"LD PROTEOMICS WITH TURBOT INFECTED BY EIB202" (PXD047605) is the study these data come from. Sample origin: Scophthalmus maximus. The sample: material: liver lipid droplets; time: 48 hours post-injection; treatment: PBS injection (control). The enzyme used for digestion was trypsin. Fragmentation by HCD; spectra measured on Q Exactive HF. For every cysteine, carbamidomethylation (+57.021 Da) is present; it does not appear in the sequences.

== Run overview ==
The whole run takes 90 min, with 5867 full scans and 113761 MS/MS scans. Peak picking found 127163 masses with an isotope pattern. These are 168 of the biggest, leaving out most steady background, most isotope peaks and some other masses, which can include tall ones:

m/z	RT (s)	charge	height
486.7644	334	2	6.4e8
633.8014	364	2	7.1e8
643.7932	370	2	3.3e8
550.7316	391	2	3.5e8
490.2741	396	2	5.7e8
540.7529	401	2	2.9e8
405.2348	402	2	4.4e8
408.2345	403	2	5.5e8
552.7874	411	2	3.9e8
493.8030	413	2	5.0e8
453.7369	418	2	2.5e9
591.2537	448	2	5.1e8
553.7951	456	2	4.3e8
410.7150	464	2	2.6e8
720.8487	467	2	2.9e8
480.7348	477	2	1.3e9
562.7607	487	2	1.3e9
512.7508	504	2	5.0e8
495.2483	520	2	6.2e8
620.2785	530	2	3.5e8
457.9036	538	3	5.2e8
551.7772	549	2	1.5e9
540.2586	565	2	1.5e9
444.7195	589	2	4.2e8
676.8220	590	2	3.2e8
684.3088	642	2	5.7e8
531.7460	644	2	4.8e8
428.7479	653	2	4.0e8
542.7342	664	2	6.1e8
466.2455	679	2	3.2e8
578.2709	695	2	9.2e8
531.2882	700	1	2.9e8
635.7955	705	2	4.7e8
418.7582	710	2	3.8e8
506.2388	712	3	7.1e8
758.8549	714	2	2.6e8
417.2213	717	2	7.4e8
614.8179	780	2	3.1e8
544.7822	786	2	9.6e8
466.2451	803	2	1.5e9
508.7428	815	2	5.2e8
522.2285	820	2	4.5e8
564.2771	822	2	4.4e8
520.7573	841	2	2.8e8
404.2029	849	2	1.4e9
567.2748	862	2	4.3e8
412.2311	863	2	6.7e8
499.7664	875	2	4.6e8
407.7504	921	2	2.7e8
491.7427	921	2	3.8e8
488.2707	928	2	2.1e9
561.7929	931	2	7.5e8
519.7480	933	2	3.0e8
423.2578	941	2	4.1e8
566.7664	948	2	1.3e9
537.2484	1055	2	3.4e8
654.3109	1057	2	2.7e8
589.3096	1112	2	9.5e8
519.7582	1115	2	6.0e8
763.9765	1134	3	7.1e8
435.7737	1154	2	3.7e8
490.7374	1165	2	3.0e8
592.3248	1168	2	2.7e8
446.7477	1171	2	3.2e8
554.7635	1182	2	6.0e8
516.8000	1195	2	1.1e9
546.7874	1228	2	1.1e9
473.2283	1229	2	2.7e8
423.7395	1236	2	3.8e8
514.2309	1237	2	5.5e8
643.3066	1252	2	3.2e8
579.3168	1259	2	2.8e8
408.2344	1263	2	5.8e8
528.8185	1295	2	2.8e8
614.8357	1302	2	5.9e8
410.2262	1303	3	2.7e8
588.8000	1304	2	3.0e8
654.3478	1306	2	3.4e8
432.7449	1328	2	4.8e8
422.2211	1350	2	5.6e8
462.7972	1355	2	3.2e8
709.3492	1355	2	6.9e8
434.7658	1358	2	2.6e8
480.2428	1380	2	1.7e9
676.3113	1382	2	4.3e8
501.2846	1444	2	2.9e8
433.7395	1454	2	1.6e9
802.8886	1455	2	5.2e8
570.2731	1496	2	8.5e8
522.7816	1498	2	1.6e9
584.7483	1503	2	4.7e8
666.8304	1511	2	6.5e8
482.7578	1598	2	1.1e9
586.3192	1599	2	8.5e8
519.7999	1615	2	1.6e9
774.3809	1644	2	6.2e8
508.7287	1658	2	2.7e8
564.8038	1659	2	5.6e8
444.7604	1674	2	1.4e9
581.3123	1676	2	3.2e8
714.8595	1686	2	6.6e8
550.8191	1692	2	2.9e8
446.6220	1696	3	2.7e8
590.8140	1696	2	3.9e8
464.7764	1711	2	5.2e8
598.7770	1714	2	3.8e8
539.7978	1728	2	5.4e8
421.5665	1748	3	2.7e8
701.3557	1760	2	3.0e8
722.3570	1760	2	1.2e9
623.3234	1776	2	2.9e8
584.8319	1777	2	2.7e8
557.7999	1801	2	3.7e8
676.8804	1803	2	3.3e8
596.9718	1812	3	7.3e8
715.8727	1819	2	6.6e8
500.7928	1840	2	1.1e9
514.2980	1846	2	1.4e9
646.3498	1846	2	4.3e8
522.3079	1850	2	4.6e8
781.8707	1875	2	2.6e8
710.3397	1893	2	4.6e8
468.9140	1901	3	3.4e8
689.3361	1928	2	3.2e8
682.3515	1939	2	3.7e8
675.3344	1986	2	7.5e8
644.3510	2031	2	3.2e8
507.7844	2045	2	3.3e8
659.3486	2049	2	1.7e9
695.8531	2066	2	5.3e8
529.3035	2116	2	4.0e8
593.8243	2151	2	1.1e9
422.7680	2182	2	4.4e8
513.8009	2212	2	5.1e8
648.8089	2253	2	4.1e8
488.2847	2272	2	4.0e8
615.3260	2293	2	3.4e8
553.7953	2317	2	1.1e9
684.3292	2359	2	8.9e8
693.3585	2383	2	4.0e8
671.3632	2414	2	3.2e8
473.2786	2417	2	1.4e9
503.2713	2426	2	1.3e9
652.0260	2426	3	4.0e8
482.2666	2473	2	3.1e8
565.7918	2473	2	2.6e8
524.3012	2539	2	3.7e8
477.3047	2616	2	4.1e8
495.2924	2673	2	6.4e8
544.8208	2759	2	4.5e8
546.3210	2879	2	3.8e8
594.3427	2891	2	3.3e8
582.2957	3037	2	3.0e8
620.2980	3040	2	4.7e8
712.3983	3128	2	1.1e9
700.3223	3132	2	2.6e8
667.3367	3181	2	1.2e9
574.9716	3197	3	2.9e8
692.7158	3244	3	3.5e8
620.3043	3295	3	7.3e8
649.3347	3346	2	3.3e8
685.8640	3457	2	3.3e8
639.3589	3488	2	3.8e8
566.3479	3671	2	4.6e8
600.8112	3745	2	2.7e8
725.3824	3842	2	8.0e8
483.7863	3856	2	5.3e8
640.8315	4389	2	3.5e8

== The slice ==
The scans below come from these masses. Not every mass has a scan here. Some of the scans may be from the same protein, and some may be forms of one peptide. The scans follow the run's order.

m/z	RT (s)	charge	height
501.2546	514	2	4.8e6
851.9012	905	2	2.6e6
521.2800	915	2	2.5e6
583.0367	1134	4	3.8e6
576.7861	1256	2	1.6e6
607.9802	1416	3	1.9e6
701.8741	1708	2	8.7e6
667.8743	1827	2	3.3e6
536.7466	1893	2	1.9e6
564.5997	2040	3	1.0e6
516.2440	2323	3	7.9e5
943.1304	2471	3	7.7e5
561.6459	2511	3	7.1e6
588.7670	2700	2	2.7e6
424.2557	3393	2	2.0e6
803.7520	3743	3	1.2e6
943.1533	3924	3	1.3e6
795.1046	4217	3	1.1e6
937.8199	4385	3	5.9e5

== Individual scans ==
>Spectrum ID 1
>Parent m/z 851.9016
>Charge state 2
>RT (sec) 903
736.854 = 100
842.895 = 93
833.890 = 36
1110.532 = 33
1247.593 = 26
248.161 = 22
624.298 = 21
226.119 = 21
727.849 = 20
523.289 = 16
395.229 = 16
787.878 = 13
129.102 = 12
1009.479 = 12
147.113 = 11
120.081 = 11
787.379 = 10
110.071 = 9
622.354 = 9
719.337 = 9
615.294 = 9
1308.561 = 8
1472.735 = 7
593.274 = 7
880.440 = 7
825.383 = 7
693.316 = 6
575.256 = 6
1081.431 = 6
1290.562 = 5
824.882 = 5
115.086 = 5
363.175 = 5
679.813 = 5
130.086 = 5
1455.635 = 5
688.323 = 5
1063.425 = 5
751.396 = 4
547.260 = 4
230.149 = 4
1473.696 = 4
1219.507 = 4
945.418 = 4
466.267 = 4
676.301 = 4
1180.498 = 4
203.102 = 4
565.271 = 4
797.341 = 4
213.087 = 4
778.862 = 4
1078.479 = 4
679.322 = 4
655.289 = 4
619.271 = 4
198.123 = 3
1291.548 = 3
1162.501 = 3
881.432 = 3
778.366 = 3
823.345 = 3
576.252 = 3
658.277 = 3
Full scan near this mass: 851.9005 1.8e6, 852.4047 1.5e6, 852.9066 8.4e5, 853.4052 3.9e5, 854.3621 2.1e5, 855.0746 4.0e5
Peak assignments: [(110.071, "Imm-H"), (120.081, "Imm-F"), (129.102, "y1-H2O"), (130.086, "y1-NH3"), (147.113, "y1"), (198.123, "int. PQ-CO"), (203.102, "a2"), (213.087, "b2-H2O"), (226.119, "int. PQ"), (230.149, "y2-H2O"), (248.161, "y2"), (363.175, "int. PQH"), (395.229, "y3"), (466.267, "y4"), (523.289, "y5"), (547.260, "y10-NH3++"), (565.271, "a5"), (575.256, "b5-H2O"), (576.252, "b5-NH3"), (593.274, "b5"), (615.294, "y11-H2O++"), (619.271, "b11++"), (622.354, "y6"), (624.298, "y11++"), (676.301, "b6-H2O"), (679.322, "y12-H2O++"), (679.813, "y12-NH3++"), (688.323, "y12++"), (727.849, "y13-H2O++"), (736.854, "y13++"), (751.396, "y7"), (778.366, "y14-H2O++"), (778.862, "y14-H2O++ 13C"), (787.379, "y14++"), (787.878, "y14++ 13C"), (823.345, "b7"), (842.895, "precursor-H2O++"), (880.440, "y8"), (1009.479, "y9"), (1063.425, "b9-H2O"), (1081.431, "b9"), (1110.532, "y10"), (1162.501, "b10-H2O"), (1180.498, "b10"), (1219.507, "b11-H2O"), (1247.593, "y11"), (1290.562, "b12-H2O"), (1291.548, "b12-NH3"), (1308.561, "b12"), (1455.635, "b13")]
Peptide: ETPQHTEEEVGAFTK
Reliability: 0.99

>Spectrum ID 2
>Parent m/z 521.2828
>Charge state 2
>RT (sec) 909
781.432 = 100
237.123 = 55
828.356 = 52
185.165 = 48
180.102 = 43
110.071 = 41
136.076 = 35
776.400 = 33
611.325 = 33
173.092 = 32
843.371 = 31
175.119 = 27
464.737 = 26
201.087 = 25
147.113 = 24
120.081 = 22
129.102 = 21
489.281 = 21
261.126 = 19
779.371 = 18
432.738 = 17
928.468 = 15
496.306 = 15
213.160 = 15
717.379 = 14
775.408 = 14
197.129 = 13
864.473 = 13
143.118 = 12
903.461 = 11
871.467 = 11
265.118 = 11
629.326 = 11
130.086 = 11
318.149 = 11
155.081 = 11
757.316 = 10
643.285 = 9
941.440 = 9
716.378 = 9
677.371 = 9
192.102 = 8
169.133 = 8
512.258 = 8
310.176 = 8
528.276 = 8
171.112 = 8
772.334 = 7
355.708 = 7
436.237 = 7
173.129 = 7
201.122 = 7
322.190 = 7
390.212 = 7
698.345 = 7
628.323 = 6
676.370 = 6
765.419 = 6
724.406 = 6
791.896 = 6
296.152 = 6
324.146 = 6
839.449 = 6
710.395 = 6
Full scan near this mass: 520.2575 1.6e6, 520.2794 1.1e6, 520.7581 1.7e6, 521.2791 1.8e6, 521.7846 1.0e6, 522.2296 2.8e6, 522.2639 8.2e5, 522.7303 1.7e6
Peak assignments: [(110.071, "Imm-H"), (175.119, "y1"), (197.129, "b2-CH4SO"), (261.126, "b2"), (318.149, "b3"), (322.190, "int. AIH"), (432.738, "y8-CH4SO++"), (464.737, "y8++"), (489.281, "precursor-CH4SO++"), (496.306, "y4"), (611.325, "y5"), (724.406, "y6"), (781.432, "y7"), (864.473, "y8-CH4SO"), (928.468, "y8")]
Peptide: IM[Oxidation]GIDAIHR
Reliability: 0.80

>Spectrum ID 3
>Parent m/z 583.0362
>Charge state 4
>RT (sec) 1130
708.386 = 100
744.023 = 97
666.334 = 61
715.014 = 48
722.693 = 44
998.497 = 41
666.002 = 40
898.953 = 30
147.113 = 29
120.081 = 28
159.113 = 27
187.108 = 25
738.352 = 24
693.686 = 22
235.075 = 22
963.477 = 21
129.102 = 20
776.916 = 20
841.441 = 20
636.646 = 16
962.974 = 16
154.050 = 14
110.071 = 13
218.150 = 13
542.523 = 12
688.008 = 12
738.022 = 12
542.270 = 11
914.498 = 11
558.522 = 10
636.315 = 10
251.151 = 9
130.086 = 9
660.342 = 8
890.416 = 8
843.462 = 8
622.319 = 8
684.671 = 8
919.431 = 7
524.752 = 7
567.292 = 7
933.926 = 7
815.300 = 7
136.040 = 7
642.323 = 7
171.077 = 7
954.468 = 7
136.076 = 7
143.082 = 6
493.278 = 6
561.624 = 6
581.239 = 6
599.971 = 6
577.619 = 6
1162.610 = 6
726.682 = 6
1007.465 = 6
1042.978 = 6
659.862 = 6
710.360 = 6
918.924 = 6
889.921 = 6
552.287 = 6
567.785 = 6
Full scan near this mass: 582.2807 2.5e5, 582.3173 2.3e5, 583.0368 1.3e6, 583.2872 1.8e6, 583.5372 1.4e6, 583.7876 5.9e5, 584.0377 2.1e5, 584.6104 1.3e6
Peak assignments: [(110.071, "Imm-H"), (120.081, "Imm-F"), (129.102, "y1-H2O"), (130.086, "y1-NH3"), (147.113, "y1"), (159.113, "a2"), (187.108, "b2"), (218.150, "y2"), (235.075, "int. SM[Oxidation]"), (493.278, "y4"), (622.319, "y5"), (642.323, "y16+++"), (659.862, "y11++"), (666.002, "y17+++"), (666.334, "y17+++ 13C"), (708.386, "y12++"), (715.014, "y18+++"), (744.023, "y19+++"), (776.916, "y13++"), (841.441, "y14++"), (898.953, "y15++"), (918.924, "b16++"), (919.431, "b16++ 13C"), (954.468, "y16-NH3++"), (962.974, "y16++"), (963.477, "y16++ 13C"), (998.497, "y17++"), (1162.610, "y10")]
Peptide: VSM[Oxidation]AQDEHPRPQTTLEQFAK
Reliability: 0.99

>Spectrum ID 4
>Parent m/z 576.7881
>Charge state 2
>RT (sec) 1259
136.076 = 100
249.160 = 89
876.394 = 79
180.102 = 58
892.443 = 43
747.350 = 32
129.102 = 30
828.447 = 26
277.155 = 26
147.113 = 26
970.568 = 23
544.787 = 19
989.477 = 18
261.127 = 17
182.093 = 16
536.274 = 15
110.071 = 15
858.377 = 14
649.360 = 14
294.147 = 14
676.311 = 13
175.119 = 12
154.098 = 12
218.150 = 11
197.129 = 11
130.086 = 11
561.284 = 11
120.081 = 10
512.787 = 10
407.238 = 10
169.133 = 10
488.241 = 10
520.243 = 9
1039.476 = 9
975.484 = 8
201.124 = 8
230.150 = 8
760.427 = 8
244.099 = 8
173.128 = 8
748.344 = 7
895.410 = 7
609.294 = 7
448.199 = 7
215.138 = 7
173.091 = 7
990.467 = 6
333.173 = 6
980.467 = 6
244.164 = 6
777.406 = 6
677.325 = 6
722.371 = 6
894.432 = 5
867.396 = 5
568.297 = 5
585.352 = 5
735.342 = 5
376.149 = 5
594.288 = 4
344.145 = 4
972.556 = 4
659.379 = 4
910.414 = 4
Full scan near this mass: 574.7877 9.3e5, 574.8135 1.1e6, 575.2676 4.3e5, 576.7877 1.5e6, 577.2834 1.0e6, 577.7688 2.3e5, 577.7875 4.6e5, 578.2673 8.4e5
Peak assignments: [(129.102, "y1-H2O"), (130.086, "y1-NH3"), (147.113, "y1"), (197.129, "b2-CH4SO"), (230.150, "y2-CH4SO"), (261.127, "b2"), (294.147, "y2"), (376.149, "b3"), (407.238, "y3"), (488.241, "y8-CH4SO++"), (520.243, "y8++"), (536.274, "y4"), (544.787, "precursor-CH4SO++"), (649.360, "y5"), (777.406, "y6"), (828.447, "y7-CH4SO"), (892.443, "y7"), (975.484, "y8-CH4SO"), (1039.476, "y8")]
Peptide: LM[Oxidation]DQLELM[Oxidation]K
Reliability: 0.99

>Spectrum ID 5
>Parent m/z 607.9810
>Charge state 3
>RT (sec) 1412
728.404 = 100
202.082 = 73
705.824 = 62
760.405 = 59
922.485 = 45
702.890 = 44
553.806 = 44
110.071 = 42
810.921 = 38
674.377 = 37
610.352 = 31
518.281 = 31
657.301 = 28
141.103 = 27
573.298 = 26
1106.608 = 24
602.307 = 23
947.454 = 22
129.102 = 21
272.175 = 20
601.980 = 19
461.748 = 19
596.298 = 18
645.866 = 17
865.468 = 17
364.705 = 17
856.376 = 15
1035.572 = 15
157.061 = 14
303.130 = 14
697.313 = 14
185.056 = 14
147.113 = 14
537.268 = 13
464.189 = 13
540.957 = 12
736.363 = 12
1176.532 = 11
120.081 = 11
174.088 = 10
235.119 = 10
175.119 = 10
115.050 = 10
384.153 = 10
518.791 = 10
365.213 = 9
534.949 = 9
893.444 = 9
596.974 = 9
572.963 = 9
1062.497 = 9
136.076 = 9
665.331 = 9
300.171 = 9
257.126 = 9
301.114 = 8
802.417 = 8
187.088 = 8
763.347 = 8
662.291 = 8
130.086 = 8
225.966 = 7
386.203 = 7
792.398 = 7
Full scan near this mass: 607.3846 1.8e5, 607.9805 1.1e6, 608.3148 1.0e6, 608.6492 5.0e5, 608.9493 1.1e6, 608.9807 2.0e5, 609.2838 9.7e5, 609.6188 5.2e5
Peak assignments: [(110.071, "Imm-H"), (115.050, "int. GG"), (174.088, "a2"), (175.119, "y1"), (185.056, "b2-NH3"), (202.082, "b2"), (235.119, "int. HP"), (301.114, "int. N[Deamidated]GGA"), (303.130, "b3"), (364.705, "y8++"), (461.748, "y10++"), (518.281, "y11++"), (540.957, "y18+++"), (553.806, "y12++"), (596.298, "b13++"), (601.980, "precursor-H2O+++"), (602.307, "precursor-NH3+++"), (610.352, "y13++"), (645.866, "y14++"), (674.377, "y15++"), (702.890, "y16++"), (728.404, "y8"), (760.405, "y17++"), (802.417, "y18-NH3++"), (810.921, "y18++"), (865.468, "y9"), (922.485, "y10"), (1035.572, "y11"), (1106.608, "y12")]
Peptide: SNTN[Deamidated]GGAIAIGHPLGASGAR
Reliability: 0.99

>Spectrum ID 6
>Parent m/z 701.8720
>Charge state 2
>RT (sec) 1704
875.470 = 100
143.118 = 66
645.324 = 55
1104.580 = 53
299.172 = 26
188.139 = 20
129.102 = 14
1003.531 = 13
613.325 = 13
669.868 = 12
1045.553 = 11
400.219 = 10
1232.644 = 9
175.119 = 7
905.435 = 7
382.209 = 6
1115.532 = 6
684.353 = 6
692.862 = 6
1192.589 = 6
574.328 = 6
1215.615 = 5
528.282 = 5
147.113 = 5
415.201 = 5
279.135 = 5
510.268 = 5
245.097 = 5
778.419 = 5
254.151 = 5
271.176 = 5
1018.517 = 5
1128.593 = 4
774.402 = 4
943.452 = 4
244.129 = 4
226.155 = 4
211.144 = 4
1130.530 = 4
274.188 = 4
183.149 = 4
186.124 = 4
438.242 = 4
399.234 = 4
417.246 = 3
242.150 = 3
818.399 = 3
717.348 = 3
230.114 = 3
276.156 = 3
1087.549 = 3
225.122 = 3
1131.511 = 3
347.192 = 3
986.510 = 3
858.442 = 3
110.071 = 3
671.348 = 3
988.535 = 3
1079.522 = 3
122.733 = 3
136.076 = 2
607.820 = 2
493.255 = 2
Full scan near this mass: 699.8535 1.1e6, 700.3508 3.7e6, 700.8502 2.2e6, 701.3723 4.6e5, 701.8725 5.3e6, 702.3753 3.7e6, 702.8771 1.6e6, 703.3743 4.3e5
Peak assignments: [(129.102, "y1-H2O"), (147.113, "y1"), (183.149, "a2"), (211.144, "b2"), (276.156, "y2"), (299.172, "int. NLA"), (347.192, "y3"), (415.201, "b4"), (510.268, "b5-H2O"), (528.282, "b5"), (574.328, "y5"), (613.325, "y12-CH4SO++"), (645.324, "y12++"), (669.868, "precursor-CH4SO++"), (692.862, "precursor-H2O++"), (774.402, "y7"), (943.452, "b9"), (988.535, "y9"), (1045.553, "y10"), (1128.593, "y11-CH4SO"), (1192.589, "y11")]
Peptide: IPM[Oxidation]GITAENLAEK
Reliability: 0.90

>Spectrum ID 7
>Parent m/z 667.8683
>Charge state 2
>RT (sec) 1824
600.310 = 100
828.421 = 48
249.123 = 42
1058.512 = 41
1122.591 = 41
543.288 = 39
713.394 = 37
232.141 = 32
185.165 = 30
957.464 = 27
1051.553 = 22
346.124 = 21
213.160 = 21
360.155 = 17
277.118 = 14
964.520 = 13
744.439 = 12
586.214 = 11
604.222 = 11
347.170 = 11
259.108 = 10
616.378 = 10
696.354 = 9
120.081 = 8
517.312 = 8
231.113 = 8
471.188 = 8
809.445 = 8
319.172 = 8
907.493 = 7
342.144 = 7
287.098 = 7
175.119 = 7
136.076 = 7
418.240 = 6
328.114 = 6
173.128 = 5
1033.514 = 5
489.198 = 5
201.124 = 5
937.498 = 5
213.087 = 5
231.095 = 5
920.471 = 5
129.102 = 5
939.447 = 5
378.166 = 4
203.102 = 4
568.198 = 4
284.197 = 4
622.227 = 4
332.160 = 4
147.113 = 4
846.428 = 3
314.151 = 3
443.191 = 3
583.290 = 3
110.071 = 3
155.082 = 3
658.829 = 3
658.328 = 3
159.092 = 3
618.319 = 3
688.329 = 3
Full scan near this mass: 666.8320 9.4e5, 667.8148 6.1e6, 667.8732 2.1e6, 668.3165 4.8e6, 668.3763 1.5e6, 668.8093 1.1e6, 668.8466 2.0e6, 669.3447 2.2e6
Peak assignments: [(136.076, "Imm-Y"), (175.119, "y1"), (185.165, "a2"), (213.160, "b2"), (284.197, "b3"), (319.172, "y3"), (418.240, "y4"), (517.312, "y5"), (616.378, "y6"), (744.439, "y7"), (907.493, "y8"), (964.520, "y9"), (1051.553, "y10"), (1122.591, "y11")]
Peptide: LVASGYQVVVGSR
Reliability: 0.90
Likely co-fragmented peptide: EFTEDLGPVDGR, 2+, precursor 667.81. Ions: y2 232.141, b2 277.118, y3 347.170, b3 378.166, y5 543.288, y6 600.310, y7 713.394, y8 828.421, y9 957.464, y10 1058.512

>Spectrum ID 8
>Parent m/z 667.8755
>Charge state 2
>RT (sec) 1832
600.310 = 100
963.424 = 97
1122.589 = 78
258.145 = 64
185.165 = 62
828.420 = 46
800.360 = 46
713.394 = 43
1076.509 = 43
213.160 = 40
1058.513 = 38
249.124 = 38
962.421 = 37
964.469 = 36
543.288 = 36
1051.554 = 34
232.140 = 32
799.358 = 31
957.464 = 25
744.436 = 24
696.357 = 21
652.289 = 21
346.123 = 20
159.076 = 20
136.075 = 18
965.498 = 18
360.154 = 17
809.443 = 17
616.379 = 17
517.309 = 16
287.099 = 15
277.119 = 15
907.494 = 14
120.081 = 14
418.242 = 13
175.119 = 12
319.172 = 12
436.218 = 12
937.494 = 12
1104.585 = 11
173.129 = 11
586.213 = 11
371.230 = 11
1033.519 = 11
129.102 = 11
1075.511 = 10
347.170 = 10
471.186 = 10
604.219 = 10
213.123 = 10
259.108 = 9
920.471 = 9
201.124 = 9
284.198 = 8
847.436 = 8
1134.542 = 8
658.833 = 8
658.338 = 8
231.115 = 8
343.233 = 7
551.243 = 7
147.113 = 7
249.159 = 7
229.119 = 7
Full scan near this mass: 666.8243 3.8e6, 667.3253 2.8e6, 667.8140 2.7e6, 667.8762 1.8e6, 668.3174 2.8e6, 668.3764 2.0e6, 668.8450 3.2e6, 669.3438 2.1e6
Same precursor as scan 7 and at about the same time. The peaks in common include scan 7's y3, y4, y5, y6, y7, y8, y10 and y11.
Peak assignments: [(136.075, "Imm-Y"), (175.119, "y1"), (185.165, "a2"), (213.160, "b2"), (258.145, "int. VAS"), (284.198, "b3"), (319.172, "y3"), (343.233, "a4"), (371.230, "b4"), (418.242, "y4"), (517.309, "y5"), (616.379, "y6"), (744.436, "y7"), (907.494, "y8"), (1051.554, "y10"), (1104.585, "y11-H2O"), (1122.589, "y11")]
Peptide: LVASGYQVVVGSR
Reliability: 0.99
Likely co-fragmented peptide: EFTEDLGPVDGR, 2+, precursor 667.81. Ions: y2 232.140, b2 277.119, y3 347.170, y5 543.288, y6 600.310, y7 713.394, y8 828.420, y9 957.464, y10 1058.513

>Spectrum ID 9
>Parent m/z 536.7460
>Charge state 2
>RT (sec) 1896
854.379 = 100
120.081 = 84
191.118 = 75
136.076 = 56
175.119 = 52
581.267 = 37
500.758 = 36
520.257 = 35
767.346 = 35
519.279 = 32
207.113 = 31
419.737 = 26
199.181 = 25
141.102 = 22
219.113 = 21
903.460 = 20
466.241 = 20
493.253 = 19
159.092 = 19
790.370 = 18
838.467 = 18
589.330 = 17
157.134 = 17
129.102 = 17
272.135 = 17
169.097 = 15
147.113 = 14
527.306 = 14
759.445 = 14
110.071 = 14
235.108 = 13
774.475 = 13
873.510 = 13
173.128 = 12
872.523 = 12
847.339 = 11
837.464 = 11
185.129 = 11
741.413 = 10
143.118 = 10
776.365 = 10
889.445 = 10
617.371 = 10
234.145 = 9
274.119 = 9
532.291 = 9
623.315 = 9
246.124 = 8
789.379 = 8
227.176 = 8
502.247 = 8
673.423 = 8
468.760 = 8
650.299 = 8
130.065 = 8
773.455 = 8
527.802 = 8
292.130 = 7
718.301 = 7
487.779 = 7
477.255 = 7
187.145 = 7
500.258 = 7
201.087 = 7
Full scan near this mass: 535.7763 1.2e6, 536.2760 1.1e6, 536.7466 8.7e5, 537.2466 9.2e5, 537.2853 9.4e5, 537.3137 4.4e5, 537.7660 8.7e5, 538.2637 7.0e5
Peak assignments: [(120.081, "Imm-F"), (136.076, "Imm-Y"), (159.092, "Imm-W"), (175.119, "y1"), (191.118, "a2"), (207.113, "int. FS-CO"), (219.113, "b2"), (235.108, "int. FS"), (246.124, "int. SW-CO"), (274.119, "int. SW"), (292.130, "int. QY"), (466.241, "y3"), (581.267, "y4"), (767.346, "y5"), (854.379, "y6")]
Peptide: AFSWDQYR
Reliability: 0.99

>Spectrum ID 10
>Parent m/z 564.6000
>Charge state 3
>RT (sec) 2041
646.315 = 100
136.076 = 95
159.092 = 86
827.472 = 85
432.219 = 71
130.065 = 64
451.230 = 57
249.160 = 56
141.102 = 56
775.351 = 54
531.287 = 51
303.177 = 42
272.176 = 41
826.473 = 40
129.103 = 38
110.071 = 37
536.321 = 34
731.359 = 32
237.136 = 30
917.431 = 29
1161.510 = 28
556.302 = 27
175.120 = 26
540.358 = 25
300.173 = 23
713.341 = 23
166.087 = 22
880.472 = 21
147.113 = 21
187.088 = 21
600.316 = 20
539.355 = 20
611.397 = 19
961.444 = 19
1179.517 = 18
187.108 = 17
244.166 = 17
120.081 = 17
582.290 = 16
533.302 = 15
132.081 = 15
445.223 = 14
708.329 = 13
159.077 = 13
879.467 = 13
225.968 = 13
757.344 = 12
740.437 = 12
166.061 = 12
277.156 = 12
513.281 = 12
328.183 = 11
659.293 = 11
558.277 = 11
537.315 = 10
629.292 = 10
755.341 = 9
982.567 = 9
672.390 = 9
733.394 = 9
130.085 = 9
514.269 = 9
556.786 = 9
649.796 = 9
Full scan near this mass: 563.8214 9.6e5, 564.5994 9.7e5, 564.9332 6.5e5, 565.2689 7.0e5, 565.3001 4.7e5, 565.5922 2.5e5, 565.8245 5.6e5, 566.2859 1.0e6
Peak assignments: [(110.071, "Imm-H"), (136.076, "Imm-Y"), (159.092, "Imm-W"), (175.120, "y1"), (237.136, "int. VH"), (249.160, "a2"), (277.156, "b2"), (303.177, "y2"), (432.219, "y3"), (513.281, "b4"), (514.269, "y4-NH3"), (531.287, "y4"), (600.316, "b5"), (629.292, "y5-NH3"), (646.315, "y5"), (708.329, "y11++"), (713.341, "b6-H2O"), (731.359, "b6"), (757.344, "y6-H2O"), (775.351, "y6"), (917.431, "b7"), (961.444, "y7"), (1161.510, "b9"), (1179.517, "y9")]
Peptide: YIVHSMWEDVEQR
Reliability: 0.99

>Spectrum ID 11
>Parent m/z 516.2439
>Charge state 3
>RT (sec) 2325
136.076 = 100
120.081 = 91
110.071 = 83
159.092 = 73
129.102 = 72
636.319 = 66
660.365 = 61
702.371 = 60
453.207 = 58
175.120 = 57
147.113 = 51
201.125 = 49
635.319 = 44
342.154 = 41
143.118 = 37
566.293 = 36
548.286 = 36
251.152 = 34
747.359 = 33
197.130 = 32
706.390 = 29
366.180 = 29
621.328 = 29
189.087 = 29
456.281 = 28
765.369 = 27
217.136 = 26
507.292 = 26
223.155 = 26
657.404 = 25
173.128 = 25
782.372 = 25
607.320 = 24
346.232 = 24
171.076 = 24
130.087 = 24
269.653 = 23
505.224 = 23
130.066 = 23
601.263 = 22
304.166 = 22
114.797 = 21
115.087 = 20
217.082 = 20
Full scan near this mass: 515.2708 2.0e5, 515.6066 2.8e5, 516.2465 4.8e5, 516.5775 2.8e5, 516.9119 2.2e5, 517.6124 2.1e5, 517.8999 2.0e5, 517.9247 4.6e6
Peak assignments: -
Peptide: unassigned

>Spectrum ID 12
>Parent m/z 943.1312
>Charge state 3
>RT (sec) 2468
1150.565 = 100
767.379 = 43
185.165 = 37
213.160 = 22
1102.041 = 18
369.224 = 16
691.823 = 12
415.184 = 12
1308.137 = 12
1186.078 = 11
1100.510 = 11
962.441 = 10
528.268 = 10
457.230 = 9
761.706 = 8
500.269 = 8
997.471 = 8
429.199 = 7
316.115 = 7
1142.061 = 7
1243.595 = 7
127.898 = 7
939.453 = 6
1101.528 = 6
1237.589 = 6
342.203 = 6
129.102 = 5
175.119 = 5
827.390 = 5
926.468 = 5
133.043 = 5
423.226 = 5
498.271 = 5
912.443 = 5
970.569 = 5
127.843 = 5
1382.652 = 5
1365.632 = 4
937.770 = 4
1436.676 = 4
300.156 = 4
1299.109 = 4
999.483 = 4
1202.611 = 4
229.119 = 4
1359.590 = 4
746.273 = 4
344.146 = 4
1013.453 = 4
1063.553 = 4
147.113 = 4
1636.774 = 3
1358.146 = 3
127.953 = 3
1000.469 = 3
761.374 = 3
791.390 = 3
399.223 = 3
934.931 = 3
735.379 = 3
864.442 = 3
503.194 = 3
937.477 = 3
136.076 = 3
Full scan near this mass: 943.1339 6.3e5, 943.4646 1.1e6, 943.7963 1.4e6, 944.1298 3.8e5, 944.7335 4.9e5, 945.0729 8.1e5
Peak assignments: [(175.119, "y1"), (185.165, "a2"), (213.160, "b2"), (229.119, "int. VE"), (316.115, "int. EDA"), (342.203, "b3"), (344.146, "int. VED"), (369.224, "y3"), (415.184, "int. VEDA"), (423.226, "int. PPID"), (457.230, "b4"), (498.271, "y4"), (500.269, "a5"), (528.268, "b5"), (864.442, "b16++"), (912.443, "y8"), (939.453, "y17++"), (999.483, "y9"), (1063.553, "b10"), (1100.510, "y10"), (1102.041, "y20++"), (1142.061, "y21-NH3++"), (1150.565, "y21++"), (1186.078, "y22++"), (1237.589, "y11"), (1243.595, "y23++"), (1299.109, "y24-H2O++"), (1308.137, "y24++"), (1365.632, "y12"), (1436.676, "y13"), (1636.774, "y15")]
Peptide: IVEDAPPIDLQAEAQHTSGEVEEPPR
Reliability: 0.99

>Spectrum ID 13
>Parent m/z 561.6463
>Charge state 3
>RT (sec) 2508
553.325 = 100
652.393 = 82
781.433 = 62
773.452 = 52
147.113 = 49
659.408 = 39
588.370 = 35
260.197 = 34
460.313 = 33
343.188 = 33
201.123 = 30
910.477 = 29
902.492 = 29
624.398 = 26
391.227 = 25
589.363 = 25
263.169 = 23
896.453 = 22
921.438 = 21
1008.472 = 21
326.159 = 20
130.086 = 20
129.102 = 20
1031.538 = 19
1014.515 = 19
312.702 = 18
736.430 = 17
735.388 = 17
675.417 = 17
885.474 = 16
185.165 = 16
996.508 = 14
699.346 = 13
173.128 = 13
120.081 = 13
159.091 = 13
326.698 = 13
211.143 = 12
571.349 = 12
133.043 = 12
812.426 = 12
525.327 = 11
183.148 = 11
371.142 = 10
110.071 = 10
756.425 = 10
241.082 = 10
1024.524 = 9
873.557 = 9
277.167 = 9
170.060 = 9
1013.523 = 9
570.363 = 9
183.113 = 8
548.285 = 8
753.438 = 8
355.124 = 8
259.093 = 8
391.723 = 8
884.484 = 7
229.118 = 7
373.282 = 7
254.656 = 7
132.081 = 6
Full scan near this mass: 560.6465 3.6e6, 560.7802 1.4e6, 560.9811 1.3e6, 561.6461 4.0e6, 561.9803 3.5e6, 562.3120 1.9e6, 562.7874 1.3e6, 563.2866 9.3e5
Peak assignments: [(129.102, "y1-H2O"), (130.086, "y1-NH3"), (147.113, "y1"), (159.091, "Imm-W"), (173.128, "int. SI-CO"), (183.113, "int. SI-H2O"), (183.148, "int. PL-CO"), (201.123, "int. SI"), (211.143, "int. PL"), (229.118, "int. VE"), (241.082, "int. EE-H2O"), (259.093, "int. EE"), (260.197, "y2"), (277.167, "b4++"), (326.159, "b2-NH3"), (326.698, "b5++"), (343.188, "b2"), (373.282, "y3"), (460.313, "y4"), (525.327, "a4"), (548.285, "b9++"), (553.325, "b4"), (570.363, "y5-H2O"), (571.349, "y5-NH3"), (588.370, "y5"), (624.398, "a5"), (652.393, "b5"), (659.408, "y6"), (753.438, "a6"), (756.425, "y7-NH3"), (773.452, "y7"), (781.433, "b6"), (884.484, "y8-H2O"), (885.474, "y8-NH3"), (902.492, "y8"), (910.477, "b7"), (1013.523, "y9-H2O"), (1014.515, "y9-NH3"), (1024.524, "b8"), (1031.538, "y9")]
Peptide: WRPLVEENAQSILK
Reliability: 0.99

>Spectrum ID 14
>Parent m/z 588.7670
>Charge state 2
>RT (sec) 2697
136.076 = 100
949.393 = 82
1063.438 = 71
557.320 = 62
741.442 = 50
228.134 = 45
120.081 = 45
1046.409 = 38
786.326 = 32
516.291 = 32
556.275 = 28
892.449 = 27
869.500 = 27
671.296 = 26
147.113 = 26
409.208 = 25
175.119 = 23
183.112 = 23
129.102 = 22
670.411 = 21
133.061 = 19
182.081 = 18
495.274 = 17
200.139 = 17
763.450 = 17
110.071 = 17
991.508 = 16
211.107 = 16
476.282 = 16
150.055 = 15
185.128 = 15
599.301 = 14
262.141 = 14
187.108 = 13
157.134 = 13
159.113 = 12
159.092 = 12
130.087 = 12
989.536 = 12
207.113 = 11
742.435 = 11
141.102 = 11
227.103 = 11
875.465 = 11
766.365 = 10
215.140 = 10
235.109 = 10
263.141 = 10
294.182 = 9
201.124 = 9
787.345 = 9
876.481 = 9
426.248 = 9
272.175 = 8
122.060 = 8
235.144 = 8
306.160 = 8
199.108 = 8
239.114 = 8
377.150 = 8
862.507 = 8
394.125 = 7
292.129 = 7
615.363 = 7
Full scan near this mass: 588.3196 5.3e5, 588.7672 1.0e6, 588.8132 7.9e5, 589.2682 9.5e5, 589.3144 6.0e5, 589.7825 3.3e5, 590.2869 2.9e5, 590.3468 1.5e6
Peak assignments: [(120.081, "Imm-F"), (129.102, "y1-H2O"), (130.087, "y1-NH3"), (136.076, "Imm-Y"), (147.113, "y1"), (200.139, "a2"), (211.107, "b2-NH3"), (228.134, "b2"), (262.141, "y2"), (394.125, "int. YDD"), (409.208, "y3"), (556.275, "y4"), (671.296, "y5"), (786.326, "y6"), (949.393, "y7"), (1046.409, "y8-NH3"), (1063.438, "y8")]
Peptide: INYDDFFDK
Reliability: 0.99

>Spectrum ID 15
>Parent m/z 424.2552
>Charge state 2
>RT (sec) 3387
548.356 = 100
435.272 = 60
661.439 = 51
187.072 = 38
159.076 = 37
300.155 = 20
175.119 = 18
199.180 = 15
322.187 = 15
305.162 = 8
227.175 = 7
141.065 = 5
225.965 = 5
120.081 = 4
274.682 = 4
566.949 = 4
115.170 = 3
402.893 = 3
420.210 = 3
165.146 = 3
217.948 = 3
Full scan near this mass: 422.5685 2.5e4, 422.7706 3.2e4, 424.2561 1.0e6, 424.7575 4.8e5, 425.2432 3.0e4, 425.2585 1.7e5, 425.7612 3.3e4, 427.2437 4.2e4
Peak assignments: [(120.081, "Imm-F"), (159.076, "a2"), (175.119, "y1"), (187.072, "b2"), (199.180, "int. LL-CO"), (227.175, "int. LL"), (274.682, "y4++"), (300.155, "b3"), (305.162, "y2-NH3"), (322.187, "y2"), (435.272, "y3"), (548.356, "y4"), (661.439, "y5")]
Peptide: ADLLLFR
Reliability: 0.90

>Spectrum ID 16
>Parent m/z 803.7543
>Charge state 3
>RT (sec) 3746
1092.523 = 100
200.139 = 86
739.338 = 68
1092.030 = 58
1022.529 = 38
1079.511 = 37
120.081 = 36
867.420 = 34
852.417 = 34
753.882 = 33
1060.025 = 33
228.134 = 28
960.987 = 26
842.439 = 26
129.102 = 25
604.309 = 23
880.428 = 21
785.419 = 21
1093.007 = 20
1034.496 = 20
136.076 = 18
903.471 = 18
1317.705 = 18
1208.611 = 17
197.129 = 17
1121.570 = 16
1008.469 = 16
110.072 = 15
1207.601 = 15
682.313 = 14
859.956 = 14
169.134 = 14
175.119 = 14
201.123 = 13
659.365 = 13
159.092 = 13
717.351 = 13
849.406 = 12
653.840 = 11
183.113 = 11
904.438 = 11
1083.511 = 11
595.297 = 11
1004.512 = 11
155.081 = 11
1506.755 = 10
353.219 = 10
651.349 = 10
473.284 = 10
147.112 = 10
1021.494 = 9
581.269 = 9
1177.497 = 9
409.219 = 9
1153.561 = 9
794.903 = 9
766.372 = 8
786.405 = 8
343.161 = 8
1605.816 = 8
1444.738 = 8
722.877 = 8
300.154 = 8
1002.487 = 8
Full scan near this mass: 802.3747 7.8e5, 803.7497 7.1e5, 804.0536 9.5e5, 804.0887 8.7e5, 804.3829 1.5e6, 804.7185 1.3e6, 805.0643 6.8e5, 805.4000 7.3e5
Peak assignments: [(110.072, "Imm-H"), (120.081, "Imm-F"), (175.119, "y1"), (353.219, "int. PVVG"), (409.219, "y3"), (581.269, "y5"), (595.297, "b12++"), (651.349, "b6"), (659.365, "y13++"), (682.313, "y6"), (722.877, "b15++"), (739.338, "y7"), (849.406, "b8-H2O"), (852.417, "y8"), (867.420, "b8"), (1004.512, "y10-H2O"), (1021.494, "b10"), (1022.529, "y10"), (1092.523, "b11"), (1317.705, "y13"), (1444.738, "b15")]
Peptide: HLEASLSEPGAPVVGILGTGDFSR
Reliability: 0.99
Likely co-fragmented peptide: NLDM[Oxidation]DSIVAEVKAQYEDIANR, 3+, precursor 804.05. Ions: b2 228.134, b3 343.161, y4 473.284, y6 717.351, y8 1008.469, y9 1079.511, y10 1207.601, y13 1506.755, y14 1605.816

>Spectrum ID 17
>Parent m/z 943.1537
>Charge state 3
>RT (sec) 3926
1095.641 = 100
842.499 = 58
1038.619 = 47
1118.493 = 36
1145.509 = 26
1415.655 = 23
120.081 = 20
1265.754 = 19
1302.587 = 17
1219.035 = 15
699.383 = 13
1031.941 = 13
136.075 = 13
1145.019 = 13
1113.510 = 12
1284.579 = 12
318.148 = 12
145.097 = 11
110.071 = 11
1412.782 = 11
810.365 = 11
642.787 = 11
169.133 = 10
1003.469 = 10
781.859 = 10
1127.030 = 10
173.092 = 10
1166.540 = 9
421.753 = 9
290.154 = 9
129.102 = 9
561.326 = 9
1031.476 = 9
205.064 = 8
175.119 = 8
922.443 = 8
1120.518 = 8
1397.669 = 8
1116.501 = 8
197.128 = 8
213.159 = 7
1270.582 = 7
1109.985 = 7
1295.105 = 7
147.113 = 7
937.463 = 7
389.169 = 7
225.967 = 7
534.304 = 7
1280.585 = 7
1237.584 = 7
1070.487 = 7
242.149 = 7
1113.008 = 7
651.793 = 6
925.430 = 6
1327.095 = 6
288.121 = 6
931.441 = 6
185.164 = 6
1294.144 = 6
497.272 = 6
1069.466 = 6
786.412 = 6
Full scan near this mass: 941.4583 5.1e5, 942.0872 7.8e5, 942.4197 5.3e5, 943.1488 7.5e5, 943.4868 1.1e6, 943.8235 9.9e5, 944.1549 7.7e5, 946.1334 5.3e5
Peak assignments: [(110.071, "Imm-H"), (129.102, "y1-H2O"), (136.075, "Imm-Y"), (147.113, "y1"), (169.133, "int. PV-CO"), (185.164, "a2"), (197.128, "int. PV"), (205.064, "int. M[Oxidation]G"), (213.159, "b2"), (318.148, "int. IM[Oxidation]G"), (421.753, "y8++"), (561.326, "y5"), (642.787, "b12-H2O++"), (651.793, "b12++"), (699.383, "b6"), (781.859, "b14++"), (786.412, "b7"), (810.365, "b15++"), (842.499, "y8"), (1003.469, "b9"), (1038.619, "y10"), (1095.641, "y11"), (1118.493, "b10"), (1265.754, "y13"), (1284.579, "b12-H2O"), (1302.587, "b12"), (1412.782, "y14"), (1415.655, "b13")]
Peptide: IVSYHVSGCDPSIM[Oxidation]GIGPVPAITEALK
Reliability: 0.99

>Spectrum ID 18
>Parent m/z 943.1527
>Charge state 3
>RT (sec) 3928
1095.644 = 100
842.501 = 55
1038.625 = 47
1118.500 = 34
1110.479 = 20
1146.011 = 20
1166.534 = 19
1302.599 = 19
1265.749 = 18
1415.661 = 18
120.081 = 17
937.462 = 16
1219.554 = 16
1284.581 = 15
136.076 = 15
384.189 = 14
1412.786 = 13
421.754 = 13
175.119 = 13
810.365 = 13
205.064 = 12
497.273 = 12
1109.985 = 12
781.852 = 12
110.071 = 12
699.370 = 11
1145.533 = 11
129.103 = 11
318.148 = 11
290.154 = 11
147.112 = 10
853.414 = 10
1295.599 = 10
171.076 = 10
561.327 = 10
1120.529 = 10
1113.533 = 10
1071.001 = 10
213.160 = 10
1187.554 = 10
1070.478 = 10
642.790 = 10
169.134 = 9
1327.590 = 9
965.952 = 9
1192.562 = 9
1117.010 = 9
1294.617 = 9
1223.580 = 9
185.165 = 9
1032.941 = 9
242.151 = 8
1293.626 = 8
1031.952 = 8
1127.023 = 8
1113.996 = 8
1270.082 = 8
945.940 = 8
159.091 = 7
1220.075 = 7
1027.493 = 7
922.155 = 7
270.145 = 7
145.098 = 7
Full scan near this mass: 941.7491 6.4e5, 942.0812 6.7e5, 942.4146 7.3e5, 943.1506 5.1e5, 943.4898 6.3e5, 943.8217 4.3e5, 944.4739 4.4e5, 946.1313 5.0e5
Same precursor as scan 17 and at about the same time. Shared peaks include scan 17's y1, y5, y8, y8++, y10, y11, y13 and y14.
Peak assignments: [(110.071, "Imm-H"), (129.103, "y1-H2O"), (136.076, "Imm-Y"), (147.112, "y1"), (185.165, "a2"), (205.064, "int. M[Oxidation]G"), (213.160, "b2"), (318.148, "int. IM[Oxidation]G"), (421.754, "y8++"), (561.327, "y5"), (642.790, "b12-H2O++"), (781.852, "b14++"), (810.365, "b15++"), (842.501, "y8"), (937.462, "precursor-NH3+++"), (1038.625, "y10"), (1095.644, "y11"), (1118.500, "b10"), (1265.749, "y13"), (1284.581, "b12-H2O"), (1302.599, "b12"), (1412.786, "y14"), (1415.661, "b13")]
Peptide: IVSYHVSGCDPSIM[Oxidation]GIGPVPAITEALK
Reliability: 0.90

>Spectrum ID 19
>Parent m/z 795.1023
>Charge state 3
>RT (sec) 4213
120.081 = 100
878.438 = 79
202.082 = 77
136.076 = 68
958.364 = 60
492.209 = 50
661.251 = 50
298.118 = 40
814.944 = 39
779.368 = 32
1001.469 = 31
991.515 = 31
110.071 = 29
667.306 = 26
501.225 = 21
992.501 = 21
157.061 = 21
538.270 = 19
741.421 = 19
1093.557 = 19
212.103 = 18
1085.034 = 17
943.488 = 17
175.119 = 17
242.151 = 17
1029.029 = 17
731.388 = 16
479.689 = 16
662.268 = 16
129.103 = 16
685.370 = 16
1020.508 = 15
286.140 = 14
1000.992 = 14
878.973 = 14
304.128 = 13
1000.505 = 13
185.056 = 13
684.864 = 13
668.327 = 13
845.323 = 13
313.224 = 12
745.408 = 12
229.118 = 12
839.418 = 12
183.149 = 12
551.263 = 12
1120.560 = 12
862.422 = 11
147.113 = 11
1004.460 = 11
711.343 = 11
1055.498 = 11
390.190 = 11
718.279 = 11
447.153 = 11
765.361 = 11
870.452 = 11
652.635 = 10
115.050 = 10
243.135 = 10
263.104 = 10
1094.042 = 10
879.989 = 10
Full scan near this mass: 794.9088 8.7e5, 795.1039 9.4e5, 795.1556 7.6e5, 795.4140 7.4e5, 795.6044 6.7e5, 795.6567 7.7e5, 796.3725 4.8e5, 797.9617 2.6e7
Peak assignments: -
Peptide: none found

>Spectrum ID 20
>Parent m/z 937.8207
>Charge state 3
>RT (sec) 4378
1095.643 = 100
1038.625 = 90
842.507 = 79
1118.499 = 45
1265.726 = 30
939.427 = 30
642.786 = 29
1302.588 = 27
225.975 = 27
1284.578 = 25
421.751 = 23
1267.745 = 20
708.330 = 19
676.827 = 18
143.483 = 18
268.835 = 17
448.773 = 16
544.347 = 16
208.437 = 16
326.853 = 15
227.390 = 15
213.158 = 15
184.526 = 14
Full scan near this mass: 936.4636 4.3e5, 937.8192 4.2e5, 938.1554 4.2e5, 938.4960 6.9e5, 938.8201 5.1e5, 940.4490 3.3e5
Compared with scan 18, the neutral mass is about 16.00 Da lighter. The peaks in common include scan 18's b2, b10, b12, y8, y8++, y10, y11 and y13.
Peak assignments: [(213.158, "b2"), (421.751, "y8++"), (642.786, "b12-H2O++"), (708.330, "b13++"), (842.507, "y8"), (1038.625, "y10"), (1095.643, "y11"), (1118.499, "b10"), (1265.726, "y13"), (1284.578, "b12-H2O"), (1302.588, "b12")]
Peptide: IVSYHVSGCDPSIMGIGPVPAITEALK
Reliability: 0.90

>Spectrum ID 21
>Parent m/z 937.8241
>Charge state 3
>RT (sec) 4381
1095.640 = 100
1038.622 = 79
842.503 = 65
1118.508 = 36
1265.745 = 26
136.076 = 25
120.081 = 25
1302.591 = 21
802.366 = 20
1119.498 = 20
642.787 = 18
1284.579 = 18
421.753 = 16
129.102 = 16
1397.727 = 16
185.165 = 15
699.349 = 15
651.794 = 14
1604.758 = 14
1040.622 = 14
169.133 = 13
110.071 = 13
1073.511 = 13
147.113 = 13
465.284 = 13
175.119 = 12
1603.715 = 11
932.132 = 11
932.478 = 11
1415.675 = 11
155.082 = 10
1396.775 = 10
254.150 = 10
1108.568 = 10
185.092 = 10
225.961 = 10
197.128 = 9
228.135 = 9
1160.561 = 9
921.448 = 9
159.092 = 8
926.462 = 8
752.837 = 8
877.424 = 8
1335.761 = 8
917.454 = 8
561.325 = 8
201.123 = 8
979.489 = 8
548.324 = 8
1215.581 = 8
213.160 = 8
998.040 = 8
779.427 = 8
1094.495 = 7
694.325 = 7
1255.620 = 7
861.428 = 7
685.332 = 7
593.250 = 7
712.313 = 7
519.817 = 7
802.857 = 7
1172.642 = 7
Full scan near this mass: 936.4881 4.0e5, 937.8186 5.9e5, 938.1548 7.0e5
Same precursor as scan 20 and at about the same time. Shared peaks include that scan's b2, b10, b12, y8, y8++, y10, y11 and y13.
Peak assignments: [(110.071, "Imm-H"), (129.102, "y1-H2O"), (136.076, "Imm-Y"), (147.113, "y1"), (155.082, "int. GP"), (169.133, "int. PV-CO"), (185.092, "int. PS"), (185.165, "a2"), (197.128, "int. PV"), (201.123, "int. SI"), (213.160, "b2"), (228.135, "int. GIG"), (254.150, "int. GPV"), (421.753, "y8++"), (519.817, "y10++"), (548.324, "y11++"), (561.325, "y5"), (642.787, "b12-H2O++"), (651.794, "b12++"), (802.366, "b15++"), (842.503, "y8"), (932.132, "precursor-NH3+++"), (1038.622, "y10"), (1095.640, "y11"), (1118.508, "b10"), (1265.745, "y13"), (1284.579, "b12-H2O"), (1302.591, "b12"), (1396.775, "y14"), (1415.675, "b13"), (1603.715, "b15")]
Peptide: IVSYHVSGCDPSIMGIGPVPAITEALK
Reliability: 0.90

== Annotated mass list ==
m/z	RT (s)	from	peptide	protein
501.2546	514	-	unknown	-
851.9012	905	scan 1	ETPQHTEEEVGAFTK	Putative ubiquinol-cytochrome-c reductase complex assembly factor 1 (A0A2U9BFB5)
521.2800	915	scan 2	IM[Oxidation]GIDAIHR (uncertain)	Putative ubiquinol-cytochrome-c reductase complex assembly factor 1 (A0A2U9BFB5), if the peptide is right
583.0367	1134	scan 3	VSM[Oxidation]AQDEHPRPQTTLEQFAK	acaa2
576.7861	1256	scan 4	LM[Oxidation]DQLELM[Oxidation]K	VTA1
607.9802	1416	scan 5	SNTN[Deamidated]GGAIAIGHPLGASGAR	acaa2
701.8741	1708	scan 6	IPM[Oxidation]GITAENLAEK	acaa2
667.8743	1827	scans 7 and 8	LVASGYQVVVGSR	STEAP3
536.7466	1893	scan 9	AFSWDQYR	STEAP3
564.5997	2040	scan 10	YIVHSMWEDVEQR	Putative ubiquinol-cytochrome-c reductase complex assembly factor 1 (A0A2U9BFB5)
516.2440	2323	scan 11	unknown	-
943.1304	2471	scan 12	IVEDAPPIDLQAEAQHTSGEVEEPPR	DNA-directed RNA polymerase subunit beta (A0A6A4T548)
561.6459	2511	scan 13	WRPLVEENAQSILK	Putative ubiquinol-cytochrome-c reductase complex assembly factor 1 (A0A2U9BFB5)
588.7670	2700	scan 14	INYDDFFDK	Putative ubiquinol-cytochrome-c reductase complex assembly factor 1 (A0A2U9BFB5)
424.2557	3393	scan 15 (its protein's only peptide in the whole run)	ADLLLFR	gucy2cb (rests on one peptide)
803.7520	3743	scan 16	HLEASLSEPGAPVVGILGTGDFSR	STEAP3
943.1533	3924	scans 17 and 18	IVSYHVSGCDPSIM[Oxidation]GIGPVPAITEALK	acaa2
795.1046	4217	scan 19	unknown	-
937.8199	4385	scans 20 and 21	IVSYHVSGCDPSIMGIGPVPAITEALK	acaa2

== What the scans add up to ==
- Scans 1, 10, 13 and 14: 4 peptides of Putative ubiquinol-cytochrome-c reductase complex assembly factor 1 (SMAX5B_013047, A0A2U9BFB5). These scans cover residues 137-151, 184-192, 230-242 and 331-344 of its 355 residues. Scan 2 may belong here too.
- Scans 3, 5, 6, 17, 18, 20 and 21: 4 peptides of Acetyl-CoA acyltransferase 2 (acaa2, A0A8D3CDY6). These scans cover residues 182-194, 238-257, 302-328 and 364-383 of its 419 residues.
- Scans 7, 8, 9 and 16: 3 peptides of STEAP3 metalloreductase (STEAP3, A0A8D3C7Q1). These scans cover residues 39-62, 68-80 and 437-444 of its 509 residues.